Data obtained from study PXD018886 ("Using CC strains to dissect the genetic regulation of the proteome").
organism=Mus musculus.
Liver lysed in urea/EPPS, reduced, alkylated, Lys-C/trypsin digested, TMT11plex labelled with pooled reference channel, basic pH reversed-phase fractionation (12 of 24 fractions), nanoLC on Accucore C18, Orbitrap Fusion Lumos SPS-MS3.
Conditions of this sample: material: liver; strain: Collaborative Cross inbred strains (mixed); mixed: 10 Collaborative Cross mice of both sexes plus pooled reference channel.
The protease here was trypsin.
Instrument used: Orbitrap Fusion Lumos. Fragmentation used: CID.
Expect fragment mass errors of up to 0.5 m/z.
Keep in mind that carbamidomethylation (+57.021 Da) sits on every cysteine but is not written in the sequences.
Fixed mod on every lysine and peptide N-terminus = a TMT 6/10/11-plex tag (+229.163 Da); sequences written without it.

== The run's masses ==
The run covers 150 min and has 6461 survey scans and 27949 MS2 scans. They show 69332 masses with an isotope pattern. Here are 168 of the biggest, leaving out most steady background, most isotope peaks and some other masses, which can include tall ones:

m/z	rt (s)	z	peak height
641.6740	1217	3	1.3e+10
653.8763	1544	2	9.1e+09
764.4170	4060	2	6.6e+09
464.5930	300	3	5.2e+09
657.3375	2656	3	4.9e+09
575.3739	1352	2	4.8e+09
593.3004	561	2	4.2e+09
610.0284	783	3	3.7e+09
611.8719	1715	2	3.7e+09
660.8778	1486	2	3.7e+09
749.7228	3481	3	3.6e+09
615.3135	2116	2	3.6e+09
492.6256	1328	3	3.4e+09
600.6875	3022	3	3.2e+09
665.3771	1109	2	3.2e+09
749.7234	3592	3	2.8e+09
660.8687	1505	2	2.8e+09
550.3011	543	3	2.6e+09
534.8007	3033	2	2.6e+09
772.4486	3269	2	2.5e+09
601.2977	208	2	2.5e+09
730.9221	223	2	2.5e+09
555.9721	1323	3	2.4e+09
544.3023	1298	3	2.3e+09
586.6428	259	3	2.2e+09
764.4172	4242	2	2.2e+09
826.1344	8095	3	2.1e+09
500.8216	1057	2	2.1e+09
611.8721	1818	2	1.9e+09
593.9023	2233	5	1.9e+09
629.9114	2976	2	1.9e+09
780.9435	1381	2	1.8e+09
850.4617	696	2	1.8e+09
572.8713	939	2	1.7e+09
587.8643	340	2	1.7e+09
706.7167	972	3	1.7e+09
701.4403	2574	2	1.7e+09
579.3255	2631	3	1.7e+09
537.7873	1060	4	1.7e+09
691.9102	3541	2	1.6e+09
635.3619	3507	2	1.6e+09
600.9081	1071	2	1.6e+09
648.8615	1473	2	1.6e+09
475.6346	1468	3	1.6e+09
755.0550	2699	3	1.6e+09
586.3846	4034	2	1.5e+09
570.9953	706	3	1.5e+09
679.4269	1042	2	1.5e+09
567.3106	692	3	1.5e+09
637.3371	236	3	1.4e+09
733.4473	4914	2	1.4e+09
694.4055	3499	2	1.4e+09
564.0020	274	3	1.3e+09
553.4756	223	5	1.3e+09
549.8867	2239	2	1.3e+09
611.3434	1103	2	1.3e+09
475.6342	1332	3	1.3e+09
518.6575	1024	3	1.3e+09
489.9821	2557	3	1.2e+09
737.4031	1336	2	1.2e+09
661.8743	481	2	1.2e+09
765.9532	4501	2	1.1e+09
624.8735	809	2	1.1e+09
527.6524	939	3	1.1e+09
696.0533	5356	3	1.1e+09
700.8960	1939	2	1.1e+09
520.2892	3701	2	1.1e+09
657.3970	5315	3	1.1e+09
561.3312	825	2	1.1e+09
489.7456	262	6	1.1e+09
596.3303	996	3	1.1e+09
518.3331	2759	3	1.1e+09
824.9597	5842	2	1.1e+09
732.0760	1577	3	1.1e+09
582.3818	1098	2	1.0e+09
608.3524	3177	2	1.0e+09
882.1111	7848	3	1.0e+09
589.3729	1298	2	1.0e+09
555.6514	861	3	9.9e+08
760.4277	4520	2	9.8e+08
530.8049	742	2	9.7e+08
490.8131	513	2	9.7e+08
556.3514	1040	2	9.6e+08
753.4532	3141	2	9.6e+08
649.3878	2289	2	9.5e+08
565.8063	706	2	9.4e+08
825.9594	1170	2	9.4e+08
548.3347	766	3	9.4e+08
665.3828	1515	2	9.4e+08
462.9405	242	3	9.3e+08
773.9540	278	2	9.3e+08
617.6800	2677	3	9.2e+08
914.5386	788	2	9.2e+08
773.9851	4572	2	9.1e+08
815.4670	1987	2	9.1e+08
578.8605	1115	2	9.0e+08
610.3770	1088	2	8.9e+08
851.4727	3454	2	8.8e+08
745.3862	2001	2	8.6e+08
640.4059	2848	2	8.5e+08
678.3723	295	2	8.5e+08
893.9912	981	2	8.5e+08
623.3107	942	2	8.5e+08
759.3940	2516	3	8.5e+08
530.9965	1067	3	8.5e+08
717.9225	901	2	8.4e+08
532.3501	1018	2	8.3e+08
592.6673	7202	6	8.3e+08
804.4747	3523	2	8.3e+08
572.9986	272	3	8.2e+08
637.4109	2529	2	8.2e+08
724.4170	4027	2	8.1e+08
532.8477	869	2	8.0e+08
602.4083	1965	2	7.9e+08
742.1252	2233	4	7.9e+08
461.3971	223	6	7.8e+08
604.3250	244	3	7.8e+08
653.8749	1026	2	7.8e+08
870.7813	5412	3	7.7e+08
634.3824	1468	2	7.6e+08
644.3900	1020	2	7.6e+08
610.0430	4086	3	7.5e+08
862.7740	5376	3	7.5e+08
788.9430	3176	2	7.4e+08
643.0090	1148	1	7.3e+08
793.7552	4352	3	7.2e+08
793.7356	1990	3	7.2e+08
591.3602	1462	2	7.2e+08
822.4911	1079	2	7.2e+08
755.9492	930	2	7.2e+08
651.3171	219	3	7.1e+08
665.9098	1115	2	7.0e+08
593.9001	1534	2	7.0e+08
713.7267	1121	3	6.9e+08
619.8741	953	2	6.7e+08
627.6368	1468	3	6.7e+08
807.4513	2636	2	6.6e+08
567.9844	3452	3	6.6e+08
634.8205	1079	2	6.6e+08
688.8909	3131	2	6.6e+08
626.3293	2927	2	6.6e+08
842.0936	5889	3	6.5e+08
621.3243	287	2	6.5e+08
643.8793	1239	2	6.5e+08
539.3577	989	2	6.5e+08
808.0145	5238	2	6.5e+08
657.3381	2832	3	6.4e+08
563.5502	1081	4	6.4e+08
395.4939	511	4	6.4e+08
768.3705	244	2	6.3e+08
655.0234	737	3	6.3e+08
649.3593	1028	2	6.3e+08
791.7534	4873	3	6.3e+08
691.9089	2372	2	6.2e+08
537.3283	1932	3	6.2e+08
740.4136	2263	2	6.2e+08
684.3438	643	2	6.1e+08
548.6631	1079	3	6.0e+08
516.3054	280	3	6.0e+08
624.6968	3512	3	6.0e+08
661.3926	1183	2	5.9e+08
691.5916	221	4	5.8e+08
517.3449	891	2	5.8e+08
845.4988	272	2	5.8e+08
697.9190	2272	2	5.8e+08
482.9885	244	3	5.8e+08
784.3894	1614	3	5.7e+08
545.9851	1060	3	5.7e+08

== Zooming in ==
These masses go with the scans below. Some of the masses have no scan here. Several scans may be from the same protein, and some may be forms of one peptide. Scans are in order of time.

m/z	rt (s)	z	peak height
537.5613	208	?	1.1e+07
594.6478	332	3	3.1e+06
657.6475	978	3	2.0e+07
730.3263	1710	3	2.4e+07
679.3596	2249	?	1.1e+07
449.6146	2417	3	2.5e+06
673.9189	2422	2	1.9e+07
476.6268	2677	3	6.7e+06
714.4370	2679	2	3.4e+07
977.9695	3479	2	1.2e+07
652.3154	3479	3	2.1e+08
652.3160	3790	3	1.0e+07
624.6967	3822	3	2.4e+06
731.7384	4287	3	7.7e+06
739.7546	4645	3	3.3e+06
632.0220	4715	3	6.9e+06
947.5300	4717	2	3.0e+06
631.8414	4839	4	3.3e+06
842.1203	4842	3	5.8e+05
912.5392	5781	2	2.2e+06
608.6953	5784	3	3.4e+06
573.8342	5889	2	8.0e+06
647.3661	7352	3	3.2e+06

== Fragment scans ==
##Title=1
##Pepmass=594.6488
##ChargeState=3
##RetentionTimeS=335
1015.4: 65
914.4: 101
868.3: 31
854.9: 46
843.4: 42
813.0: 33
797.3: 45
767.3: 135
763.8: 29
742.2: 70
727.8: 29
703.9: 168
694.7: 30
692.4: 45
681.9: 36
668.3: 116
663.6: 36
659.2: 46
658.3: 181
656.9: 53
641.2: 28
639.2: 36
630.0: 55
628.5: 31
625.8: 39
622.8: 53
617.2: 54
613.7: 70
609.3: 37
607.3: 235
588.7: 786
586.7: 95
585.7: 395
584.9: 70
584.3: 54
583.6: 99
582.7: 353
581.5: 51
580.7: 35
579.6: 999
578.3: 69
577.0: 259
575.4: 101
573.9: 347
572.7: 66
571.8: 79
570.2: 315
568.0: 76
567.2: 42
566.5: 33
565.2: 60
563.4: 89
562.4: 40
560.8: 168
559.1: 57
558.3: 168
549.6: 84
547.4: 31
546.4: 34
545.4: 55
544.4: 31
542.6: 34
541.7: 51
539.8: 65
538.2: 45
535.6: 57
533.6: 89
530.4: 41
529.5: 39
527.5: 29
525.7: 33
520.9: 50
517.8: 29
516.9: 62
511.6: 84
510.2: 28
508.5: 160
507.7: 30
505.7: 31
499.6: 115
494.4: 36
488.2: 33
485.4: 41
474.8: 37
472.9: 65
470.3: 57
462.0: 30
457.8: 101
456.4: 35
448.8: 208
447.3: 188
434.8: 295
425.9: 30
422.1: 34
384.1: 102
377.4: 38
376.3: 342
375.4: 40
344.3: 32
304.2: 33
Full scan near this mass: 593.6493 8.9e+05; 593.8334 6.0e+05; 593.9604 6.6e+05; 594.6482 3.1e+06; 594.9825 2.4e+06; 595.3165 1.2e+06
Candidates, best first:
* IIGGGDTATCCAK, probability 0.99
Interpreted peaks:
376.3 y1
434.8 y5++
607.3 y3
448.8 b8-H2O++
447.3 y2
703.9 b12++
508.5 b9++
767.3 y4
668.3 b11++
384.1 y4++
914.4 b8
457.8 b8++
1015.4 b9
843.4 b7
377.4 y1 isotope
609.3 b5-H2O
868.3 y5

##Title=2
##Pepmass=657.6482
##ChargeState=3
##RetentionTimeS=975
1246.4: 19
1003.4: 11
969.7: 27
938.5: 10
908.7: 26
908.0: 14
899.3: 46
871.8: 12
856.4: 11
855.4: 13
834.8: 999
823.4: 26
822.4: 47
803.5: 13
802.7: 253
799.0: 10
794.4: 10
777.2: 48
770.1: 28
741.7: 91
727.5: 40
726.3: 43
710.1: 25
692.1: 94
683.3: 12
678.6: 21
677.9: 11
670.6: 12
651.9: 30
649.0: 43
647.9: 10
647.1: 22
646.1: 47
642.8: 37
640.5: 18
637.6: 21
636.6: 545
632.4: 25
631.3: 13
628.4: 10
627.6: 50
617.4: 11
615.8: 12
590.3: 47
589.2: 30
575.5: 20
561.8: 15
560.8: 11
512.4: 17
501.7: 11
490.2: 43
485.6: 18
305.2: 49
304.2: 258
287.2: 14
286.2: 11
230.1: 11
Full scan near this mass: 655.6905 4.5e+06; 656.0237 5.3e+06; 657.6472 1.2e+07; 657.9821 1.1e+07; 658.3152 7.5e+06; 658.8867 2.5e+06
Candidates, best first:
* PGGAFYFM[Oxidation]EHVADER, probability 0.99
Interpreted peaks:
834.8 b13++
304.2 y2
692.1 b10++
741.7 b11++
822.4 b6
899.3 b14++
490.2 y4
726.3 y6
589.2 y5
651.9 precursor-H2O+++
823.4 b6 isotope
855.4 y7

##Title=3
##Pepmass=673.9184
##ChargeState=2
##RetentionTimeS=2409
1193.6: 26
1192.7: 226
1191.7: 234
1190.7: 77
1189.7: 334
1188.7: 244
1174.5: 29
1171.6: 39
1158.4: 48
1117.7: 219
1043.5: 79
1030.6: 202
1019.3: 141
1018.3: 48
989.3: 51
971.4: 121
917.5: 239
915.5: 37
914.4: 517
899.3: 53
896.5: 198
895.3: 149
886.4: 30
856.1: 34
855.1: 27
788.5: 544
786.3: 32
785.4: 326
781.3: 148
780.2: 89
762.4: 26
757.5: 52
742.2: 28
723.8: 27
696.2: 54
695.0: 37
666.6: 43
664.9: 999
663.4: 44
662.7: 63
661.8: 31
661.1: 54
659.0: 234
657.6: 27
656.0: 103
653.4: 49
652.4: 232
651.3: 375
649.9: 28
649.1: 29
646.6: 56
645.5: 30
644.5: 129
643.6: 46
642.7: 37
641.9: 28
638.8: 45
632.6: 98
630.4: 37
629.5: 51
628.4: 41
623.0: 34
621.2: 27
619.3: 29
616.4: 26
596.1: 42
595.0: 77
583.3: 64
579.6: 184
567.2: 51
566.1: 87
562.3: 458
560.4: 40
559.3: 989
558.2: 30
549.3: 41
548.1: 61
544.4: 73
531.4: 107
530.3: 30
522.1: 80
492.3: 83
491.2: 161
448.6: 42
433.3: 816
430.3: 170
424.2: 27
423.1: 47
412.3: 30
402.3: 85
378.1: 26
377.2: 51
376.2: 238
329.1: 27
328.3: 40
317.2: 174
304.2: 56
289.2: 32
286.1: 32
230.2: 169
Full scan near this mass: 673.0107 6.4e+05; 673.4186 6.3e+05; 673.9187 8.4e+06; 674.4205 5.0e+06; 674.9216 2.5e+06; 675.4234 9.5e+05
Candidates, best first:
* SLELLEGK, probability 0.98
Interpreted peaks:
664.9 precursor-H2O++
559.3 b3
433.3 y2
788.5 y5
914.4 b6
562.3 y3
785.4 b5
917.5 y6
376.2 y1
1030.6 y7
896.5 b6-H2O
317.2 b1
430.3 b2
971.4 b7
531.4 a3
402.3 a2
757.5 a5
377.2 y1 isotope
560.4 b3 isotope
915.5 b6 isotope
786.3 b5 isotope
289.2 a1
412.3 b2-H2O

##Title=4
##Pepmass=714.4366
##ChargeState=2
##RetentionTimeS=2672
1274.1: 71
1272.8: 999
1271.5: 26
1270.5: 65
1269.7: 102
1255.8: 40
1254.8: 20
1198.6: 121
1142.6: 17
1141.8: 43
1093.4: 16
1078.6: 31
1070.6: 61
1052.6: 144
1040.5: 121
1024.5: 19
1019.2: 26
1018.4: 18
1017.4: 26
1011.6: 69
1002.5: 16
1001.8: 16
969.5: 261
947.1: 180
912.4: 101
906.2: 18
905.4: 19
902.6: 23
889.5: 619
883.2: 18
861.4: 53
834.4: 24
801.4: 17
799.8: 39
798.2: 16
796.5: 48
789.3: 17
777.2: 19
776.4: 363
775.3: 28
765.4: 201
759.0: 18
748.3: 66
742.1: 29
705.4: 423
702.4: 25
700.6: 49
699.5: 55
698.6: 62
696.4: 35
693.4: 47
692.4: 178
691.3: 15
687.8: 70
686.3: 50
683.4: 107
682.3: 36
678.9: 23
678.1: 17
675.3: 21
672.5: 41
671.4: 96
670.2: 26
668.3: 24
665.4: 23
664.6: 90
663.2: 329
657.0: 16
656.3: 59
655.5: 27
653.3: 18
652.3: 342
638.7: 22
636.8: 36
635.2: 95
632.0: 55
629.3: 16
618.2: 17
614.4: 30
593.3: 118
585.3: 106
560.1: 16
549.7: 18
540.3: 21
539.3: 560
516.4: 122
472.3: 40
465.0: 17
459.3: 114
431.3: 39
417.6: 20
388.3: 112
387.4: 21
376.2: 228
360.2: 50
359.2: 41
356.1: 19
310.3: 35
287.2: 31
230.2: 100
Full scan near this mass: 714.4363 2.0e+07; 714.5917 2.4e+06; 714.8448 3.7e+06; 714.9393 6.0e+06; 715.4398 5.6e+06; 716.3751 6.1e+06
Candidates, best first:
* GTAGFLIYK, probability 0.99
Interpreted peaks:
889.5 b7
539.3 y2
705.4 precursor-H2O++
776.4 b6
652.3 y3
663.2 b5
969.5 y6
376.2 y1
765.4 y4
1052.6 b8
516.4 b4
1040.5 y7
459.3 b3
388.3 b2
360.2 a2
1141.8 y8
359.2 y1-NH3
431.3 a3
287.2 b1
540.3 y2 isotope
653.3 y3 isotope
1142.6 y8 isotope

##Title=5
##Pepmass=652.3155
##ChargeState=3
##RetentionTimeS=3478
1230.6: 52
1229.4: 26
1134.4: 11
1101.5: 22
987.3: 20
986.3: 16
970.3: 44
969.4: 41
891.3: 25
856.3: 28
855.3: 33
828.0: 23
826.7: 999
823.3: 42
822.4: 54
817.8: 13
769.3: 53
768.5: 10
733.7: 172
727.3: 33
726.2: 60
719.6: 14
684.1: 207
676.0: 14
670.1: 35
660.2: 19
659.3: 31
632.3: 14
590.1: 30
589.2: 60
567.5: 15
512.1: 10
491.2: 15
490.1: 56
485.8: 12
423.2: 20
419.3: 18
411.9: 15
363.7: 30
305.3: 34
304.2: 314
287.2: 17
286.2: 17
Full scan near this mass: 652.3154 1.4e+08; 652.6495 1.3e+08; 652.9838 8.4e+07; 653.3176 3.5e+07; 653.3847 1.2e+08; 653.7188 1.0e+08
Relative to scan 2, this peptide measures about 16.00 Da lighter. Recurring here: scan 2's b6, y2, y4, y5, y6 and y7. Moved by the same mass, divided by the ion's charge: that scan's b10++ to 684.1, b11++ to 733.7, b13++ to 826.7, b14++ to 891.3.
Candidates, best first:
* PGGAFYFMEHVADER, probability 0.99
Interpreted peaks:
826.7 b13++
304.2 y2
684.1 b10++
733.7 b11++
589.2 y5
726.2 y6
490.1 y4
822.4 b6
769.3 b12++
969.4 b7
727.3 y6 isotope
855.3 y7
659.3 b5
590.1 y5 isotope
363.7 y6++
1229.4 b9
891.3 b14++
491.2 y4 isotope

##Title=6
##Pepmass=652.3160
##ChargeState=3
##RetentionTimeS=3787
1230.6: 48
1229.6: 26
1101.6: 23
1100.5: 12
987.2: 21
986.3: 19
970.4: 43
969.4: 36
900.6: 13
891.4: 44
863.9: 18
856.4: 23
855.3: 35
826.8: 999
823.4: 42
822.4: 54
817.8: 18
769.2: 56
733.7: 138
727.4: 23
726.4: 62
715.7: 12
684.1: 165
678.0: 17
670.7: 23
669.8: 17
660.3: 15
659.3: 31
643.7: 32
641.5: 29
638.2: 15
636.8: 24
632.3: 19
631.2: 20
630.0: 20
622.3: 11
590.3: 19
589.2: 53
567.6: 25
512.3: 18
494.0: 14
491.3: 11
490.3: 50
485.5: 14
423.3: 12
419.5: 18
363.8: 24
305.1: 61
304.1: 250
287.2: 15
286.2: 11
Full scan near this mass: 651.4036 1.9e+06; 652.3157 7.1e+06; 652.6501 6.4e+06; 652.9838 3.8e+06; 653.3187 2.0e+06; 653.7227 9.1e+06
The same precursor as scan 5, but 5 min later. Shared peaks include scan 5's b13++, b14++, y2, y4, y5, y6, y6++ and y7.
Candidates, best first:
* PGGAFYFMEHVADER, probability 0.99
Interpreted peaks:
826.8 b13++
304.1 y2
684.1 b10++
733.7 b11++
726.4 y6
822.4 b6
589.2 y5
490.3 y4
891.4 b14++
969.4 b7
855.3 y7
659.3 b5
1229.6 b9
363.8 y6++
727.4 y6 isotope
856.4 y7 isotope
590.3 y5 isotope
660.3 b5 isotope
1100.5 b8
491.3 y4 isotope

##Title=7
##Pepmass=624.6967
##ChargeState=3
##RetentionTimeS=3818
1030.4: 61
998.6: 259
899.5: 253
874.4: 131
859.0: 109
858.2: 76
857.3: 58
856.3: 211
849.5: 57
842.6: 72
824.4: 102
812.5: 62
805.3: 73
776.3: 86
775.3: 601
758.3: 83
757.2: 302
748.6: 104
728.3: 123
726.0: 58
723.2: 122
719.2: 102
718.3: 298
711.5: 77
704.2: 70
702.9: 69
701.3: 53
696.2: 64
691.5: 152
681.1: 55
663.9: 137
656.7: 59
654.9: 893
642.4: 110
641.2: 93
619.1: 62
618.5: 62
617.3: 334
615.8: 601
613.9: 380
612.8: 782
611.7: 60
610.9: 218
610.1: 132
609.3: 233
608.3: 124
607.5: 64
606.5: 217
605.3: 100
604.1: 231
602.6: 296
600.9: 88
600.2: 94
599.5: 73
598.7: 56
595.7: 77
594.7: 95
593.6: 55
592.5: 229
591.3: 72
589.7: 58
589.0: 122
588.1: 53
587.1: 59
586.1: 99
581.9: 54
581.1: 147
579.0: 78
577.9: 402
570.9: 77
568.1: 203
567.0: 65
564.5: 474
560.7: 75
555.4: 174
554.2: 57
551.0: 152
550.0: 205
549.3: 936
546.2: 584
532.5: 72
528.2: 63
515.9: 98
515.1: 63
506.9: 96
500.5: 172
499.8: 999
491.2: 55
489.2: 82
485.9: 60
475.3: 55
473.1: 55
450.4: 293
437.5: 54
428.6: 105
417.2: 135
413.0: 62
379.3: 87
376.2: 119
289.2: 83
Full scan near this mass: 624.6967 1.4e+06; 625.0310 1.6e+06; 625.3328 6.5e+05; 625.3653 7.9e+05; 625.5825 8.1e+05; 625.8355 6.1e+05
Candidates, best first:
* LLVSSIGVVGTAEQNR, probability 0.99
Interpreted peaks:
499.8 b8++
549.3 b9++
654.9 b12-H2O++
615.8 y12++
775.3 y7
546.2 y4
577.9 b10++
617.3 y5
718.3 y6
998.6 b8
899.5 b7
555.4 b3
663.9 b12++
417.2 y3
874.4 y8
642.4 b4
719.2 y6 isotope
515.9 y10++
600.2 y5-NH3
776.3 y7 isotope
289.2 y2
842.6 b6
528.2 y4-H2O
618.5 y5 isotope
1030.4 y10
849.5 b15++

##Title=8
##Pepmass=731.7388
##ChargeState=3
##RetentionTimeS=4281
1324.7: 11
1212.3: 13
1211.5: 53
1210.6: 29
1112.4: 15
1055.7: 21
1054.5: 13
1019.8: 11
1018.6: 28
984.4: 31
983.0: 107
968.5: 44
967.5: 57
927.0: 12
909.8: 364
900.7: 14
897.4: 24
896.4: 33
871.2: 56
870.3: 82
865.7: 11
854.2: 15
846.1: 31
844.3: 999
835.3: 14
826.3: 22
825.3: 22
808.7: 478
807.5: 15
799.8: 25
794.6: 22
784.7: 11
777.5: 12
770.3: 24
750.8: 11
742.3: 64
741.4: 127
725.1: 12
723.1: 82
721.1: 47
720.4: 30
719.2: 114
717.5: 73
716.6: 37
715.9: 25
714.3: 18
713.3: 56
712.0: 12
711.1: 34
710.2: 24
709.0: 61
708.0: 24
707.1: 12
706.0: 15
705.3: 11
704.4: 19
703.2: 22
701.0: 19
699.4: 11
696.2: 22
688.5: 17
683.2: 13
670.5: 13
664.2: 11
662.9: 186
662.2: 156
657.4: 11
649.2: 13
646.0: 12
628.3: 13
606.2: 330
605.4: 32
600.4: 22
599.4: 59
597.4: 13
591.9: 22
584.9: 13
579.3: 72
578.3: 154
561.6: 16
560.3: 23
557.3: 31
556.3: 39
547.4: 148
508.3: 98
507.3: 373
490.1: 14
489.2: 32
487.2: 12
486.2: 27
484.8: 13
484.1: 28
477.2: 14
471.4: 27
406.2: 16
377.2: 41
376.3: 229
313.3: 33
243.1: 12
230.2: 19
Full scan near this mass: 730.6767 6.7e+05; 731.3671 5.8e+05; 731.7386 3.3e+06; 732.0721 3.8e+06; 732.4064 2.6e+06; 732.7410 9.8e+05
Candidates, best first:
* LQQPEAASGVLEYAMK, probability 0.99
Interpreted peaks:
844.3 b14++
808.7 b13++
507.3 y2
909.8 b15++
606.2 b10++
376.3 y1
662.2 b11++
578.3 y3
547.4 b9-H2O++
741.4 y4
508.3 y2 isotope
870.3 y5
579.3 y3 isotope
742.3 y4 isotope
599.4 b3
967.5 b7
871.2 y5 isotope
968.5 b7 isotope
377.2 y1 isotope
556.3 b9++
896.4 b6
489.2 y2-H2O
1210.6 b10
897.4 b6 isotope
560.3 y3-H2O
825.3 b5
600.4 b3 isotope
490.1 y2-H2O isotope

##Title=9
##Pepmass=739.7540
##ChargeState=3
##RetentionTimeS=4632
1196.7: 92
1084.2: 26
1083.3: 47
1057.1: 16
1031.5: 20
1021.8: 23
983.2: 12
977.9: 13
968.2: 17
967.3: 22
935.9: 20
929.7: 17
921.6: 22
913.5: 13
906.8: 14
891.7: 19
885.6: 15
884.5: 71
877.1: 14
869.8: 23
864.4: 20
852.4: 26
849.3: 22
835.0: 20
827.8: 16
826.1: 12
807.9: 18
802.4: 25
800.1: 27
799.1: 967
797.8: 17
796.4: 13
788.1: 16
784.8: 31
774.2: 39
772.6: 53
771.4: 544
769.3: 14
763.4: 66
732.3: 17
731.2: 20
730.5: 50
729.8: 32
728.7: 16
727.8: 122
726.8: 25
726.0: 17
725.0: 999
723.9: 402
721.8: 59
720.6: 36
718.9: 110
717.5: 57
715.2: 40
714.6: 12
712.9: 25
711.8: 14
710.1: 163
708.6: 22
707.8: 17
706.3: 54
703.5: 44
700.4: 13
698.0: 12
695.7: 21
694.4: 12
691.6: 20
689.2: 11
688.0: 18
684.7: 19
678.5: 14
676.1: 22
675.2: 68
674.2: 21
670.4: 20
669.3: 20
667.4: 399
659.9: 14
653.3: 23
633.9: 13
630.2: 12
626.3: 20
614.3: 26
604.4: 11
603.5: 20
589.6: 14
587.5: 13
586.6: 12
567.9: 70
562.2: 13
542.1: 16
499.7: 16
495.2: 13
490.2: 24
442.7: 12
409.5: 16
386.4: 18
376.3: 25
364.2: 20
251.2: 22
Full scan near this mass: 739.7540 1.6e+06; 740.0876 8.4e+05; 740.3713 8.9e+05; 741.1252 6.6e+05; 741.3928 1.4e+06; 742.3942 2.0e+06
Candidates, best first:
* CGVEPPVDIHLPALNK, probability 0.99
Interpreted peaks:
799.1 b13-H2O++
771.4 y5
723.9 b11++ or y11++
667.4 b10++
1196.7 b9
884.5 y6
567.9 y8++
675.2 b4
772.6 y5 isotope
376.3 y1
490.2 y2
921.6 b15++
676.1 b4 isotope
864.4 b14++
885.6 y6 isotope

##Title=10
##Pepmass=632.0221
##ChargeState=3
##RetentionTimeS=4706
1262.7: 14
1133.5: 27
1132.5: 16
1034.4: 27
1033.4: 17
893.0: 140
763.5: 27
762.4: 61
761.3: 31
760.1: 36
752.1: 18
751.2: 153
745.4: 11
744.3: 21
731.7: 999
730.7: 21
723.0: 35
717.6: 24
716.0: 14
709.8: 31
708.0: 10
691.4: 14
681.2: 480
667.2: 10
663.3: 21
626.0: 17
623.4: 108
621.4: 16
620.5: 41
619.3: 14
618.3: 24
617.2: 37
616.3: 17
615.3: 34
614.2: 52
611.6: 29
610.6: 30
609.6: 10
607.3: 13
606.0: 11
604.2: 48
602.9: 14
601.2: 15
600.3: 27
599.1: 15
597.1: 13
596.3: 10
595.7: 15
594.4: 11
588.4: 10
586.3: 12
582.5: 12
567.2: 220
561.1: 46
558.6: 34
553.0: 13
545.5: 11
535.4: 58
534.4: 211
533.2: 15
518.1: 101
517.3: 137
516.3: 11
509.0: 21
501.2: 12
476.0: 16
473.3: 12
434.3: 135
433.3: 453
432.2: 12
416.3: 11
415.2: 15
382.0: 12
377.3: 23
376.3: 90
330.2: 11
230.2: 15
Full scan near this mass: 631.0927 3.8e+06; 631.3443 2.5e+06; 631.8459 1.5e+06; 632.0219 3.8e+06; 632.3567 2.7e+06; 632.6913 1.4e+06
Candidates, best first:
* WTMLSNAVEVTGK, probability 0.99
Interpreted peaks:
731.7 b11++
681.2 b10++
433.3 y2
567.2 y9++ or b8++
534.4 y3
751.2 b12-H2O++
517.3 b2 or b7++
434.3 y2 isotope
376.3 y1
762.4 y5
535.4 y3 isotope
620.5 a3
760.1 b12++
763.5 y5 isotope
377.3 y1 isotope

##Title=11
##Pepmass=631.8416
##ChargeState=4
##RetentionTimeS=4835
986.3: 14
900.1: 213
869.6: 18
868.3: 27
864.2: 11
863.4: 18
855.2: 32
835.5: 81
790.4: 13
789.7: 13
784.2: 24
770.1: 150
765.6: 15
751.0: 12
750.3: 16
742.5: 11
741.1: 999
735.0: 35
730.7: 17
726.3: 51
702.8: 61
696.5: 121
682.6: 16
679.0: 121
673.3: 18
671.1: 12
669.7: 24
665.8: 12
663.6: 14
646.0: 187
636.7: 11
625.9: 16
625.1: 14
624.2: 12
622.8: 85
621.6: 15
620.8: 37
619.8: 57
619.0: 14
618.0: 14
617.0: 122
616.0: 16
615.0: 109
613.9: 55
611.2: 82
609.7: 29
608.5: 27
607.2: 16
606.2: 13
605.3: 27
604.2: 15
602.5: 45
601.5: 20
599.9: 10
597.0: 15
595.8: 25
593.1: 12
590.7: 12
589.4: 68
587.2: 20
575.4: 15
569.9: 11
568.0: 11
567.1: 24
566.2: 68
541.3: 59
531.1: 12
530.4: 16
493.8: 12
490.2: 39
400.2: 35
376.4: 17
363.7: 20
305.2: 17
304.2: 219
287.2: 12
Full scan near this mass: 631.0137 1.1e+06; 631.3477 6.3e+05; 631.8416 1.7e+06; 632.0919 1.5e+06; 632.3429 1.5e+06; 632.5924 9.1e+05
Against scan 6, this peptide measures about 569.41 Da heavier. The peaks in common include scan 6's y2, y4, y5 and y6.
Candidates, best first:
* VLKPGGAFYFMEHVADER, probability 0.99
Interpreted peaks:
741.1 b16+++
304.2 y2
900.1 b12++
646.0 b13+++
770.1 b10++
679.0 b14+++
696.5 b9++
615.0 b8++
835.5 b11++
589.4 y5
541.3 b7++
726.3 y6
490.2 y4
400.2 b3++

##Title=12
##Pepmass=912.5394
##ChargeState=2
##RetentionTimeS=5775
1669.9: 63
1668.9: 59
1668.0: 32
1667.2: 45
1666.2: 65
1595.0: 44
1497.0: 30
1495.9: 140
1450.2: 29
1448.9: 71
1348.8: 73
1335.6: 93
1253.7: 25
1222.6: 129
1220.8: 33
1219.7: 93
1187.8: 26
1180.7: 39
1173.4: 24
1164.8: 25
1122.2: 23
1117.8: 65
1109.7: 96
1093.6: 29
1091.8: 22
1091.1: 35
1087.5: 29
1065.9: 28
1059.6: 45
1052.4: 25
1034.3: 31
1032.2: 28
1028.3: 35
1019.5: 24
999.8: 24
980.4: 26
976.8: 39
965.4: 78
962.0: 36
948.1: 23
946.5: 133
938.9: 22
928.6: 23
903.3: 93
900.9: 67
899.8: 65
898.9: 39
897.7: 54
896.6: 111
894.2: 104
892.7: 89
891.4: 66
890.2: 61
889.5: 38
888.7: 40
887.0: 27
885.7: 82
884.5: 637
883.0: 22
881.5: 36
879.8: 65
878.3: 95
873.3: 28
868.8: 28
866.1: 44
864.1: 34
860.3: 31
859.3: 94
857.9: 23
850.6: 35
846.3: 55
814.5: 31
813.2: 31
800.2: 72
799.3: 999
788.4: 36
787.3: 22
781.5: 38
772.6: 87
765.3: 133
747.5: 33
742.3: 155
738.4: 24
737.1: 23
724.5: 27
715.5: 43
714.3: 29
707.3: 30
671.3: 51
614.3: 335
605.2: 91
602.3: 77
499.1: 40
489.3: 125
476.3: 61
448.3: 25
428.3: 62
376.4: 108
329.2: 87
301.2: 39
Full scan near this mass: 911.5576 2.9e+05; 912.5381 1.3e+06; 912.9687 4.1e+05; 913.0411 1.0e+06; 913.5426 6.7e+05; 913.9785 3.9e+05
Candidates, best first:
* VFECISSGIILK, probability 0.99
Interpreted peaks:
1495.9 y11
765.3 b4
946.5 y7
1222.6 b9
489.3 y2
376.4 y1
1109.7 b8
878.3 b5
859.3 y6
1335.6 b10
903.3 precursor-H2O++
1219.7 y9
605.2 b3
772.6 y5
329.2 b1
965.4 b6
602.3 y3
1348.8 y10
1448.9 b11
476.3 b2
1059.6 y8
715.5 y4
301.2 a1
1220.8 y9 isotope
1497.0 y11 isotope
448.3 a2
1052.4 b7
928.6 y7-H2O

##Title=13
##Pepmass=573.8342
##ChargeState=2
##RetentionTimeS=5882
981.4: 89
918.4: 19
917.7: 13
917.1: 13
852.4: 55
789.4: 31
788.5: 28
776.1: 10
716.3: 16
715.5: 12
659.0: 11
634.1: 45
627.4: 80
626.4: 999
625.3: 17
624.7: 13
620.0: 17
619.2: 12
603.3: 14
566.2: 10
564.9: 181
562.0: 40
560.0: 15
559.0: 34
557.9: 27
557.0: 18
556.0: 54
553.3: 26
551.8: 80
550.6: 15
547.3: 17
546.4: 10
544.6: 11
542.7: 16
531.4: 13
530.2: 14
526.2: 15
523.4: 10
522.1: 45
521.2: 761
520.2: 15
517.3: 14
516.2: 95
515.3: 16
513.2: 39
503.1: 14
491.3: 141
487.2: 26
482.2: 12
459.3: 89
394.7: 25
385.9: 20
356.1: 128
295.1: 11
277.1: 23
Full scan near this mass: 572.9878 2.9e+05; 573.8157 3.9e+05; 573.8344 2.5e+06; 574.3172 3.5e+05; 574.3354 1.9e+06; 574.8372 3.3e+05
Candidates, best first:
* LGLIPEEF, probability 0.95
Interpreted peaks:
626.4 b4
521.2 y4
564.9 precursor-H2O++
981.4 b7
627.4 b4 isotope
852.4 b6
522.1 y4 isotope
634.1 y5
513.2 b3
277.1 y2-H2O

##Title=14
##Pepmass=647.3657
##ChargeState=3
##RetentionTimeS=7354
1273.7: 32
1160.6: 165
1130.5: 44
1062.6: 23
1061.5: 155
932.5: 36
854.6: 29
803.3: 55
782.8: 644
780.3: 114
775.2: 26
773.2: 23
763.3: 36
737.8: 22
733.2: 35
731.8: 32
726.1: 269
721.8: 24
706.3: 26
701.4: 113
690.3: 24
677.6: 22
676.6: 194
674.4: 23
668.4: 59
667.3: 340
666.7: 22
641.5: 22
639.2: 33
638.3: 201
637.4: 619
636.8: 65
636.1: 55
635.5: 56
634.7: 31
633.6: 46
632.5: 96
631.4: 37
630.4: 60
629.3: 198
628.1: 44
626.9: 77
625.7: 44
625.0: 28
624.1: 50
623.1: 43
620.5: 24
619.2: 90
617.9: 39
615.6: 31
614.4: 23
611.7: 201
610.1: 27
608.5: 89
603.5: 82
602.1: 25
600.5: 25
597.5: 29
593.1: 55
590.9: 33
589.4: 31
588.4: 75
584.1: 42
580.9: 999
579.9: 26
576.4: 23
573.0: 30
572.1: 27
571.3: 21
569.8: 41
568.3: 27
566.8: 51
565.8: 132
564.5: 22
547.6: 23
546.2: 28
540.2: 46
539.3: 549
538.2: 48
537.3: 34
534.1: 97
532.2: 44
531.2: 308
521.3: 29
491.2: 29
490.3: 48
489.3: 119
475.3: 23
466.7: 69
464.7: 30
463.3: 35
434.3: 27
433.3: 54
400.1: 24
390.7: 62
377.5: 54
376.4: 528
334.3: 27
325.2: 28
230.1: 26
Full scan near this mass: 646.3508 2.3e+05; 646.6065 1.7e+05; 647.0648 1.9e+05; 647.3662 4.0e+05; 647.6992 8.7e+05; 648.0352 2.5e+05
Candidates, best first:
* MLSELEEVIQYK, probability 0.99
Interpreted peaks:
580.9 b8++
782.8 b11++
637.4 b9++
539.3 y2
376.4 y1
667.3 y3
531.2 b7++
1160.6 b8
1061.5 b7
780.3 y4
701.4 b10++
668.4 y3 isotope
803.3 b5
377.5 y1 isotope
540.2 y2 isotope
932.5 b6
1273.7 b9
1062.6 b7 isotope

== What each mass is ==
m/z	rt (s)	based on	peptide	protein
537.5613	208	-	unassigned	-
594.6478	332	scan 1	IIGGGDTATCCAK	Pgk1 (or a close relative)
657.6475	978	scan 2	PGGAFYFM[Oxidation]EHVADER	Tmt1a
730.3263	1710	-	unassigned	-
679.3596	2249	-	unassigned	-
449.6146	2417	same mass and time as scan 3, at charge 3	SLELLEGK	Pgk1 (or a close relative)
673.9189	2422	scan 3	SLELLEGK	Pgk1 (or a close relative)
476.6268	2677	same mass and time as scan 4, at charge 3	GTAGFLIYK	A1bg
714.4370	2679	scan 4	GTAGFLIYK	A1bg
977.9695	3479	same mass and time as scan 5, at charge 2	PGGAFYFMEHVADER	Tmt1a
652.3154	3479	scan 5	PGGAFYFMEHVADER	Tmt1a
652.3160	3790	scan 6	PGGAFYFMEHVADER	Tmt1a
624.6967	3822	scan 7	LLVSSIGVVGTAEQNR	Ddt
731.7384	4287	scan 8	LQQPEAASGVLEYAMK	Mtor
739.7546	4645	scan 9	CGVEPPVDIHLPALNK	A1bg
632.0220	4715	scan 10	WTMLSNAVEVTGK	A1bg
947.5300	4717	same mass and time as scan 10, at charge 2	WTMLSNAVEVTGK	A1bg
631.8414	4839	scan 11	VLKPGGAFYFMEHVADER	Tmt1a
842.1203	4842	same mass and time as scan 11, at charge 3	VLKPGGAFYFMEHVADER	Tmt1a
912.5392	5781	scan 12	VFECISSGIILK	Zfr
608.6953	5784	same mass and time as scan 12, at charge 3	VFECISSGIILK	Zfr
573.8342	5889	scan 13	LGLIPEEF	Atp5pb
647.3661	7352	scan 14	MLSELEEVIQYK	Mtor

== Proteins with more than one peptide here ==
- Scans 1 and 3: 2 peptides of Phosphoglycerate kinase 1 (Pgk1, P09411). These scans cover residues 370-382 and 399-406 of its 417 residues. Each could also come from a close relative.
- Scans 2, 5, 6 and 11: 2 peptides of UbiE1 (Tmt1a, Q1XG79). These scans cover residues 163-180 of its 246 residues.
- Scans 4, 9 and 10: 3 peptides of Alpha-1B-glycoprotein (A1bg, Q19LI2). These scans cover residues 98-126 and 181-189 of its 512 residues.
- Scans 8 and 14: 2 peptides of Serine/threonine-protein kinase mTOR (Mtor, Q9JLN9). These scans cover residues 1423-1438 and 1595-1606 of its 2549 residues.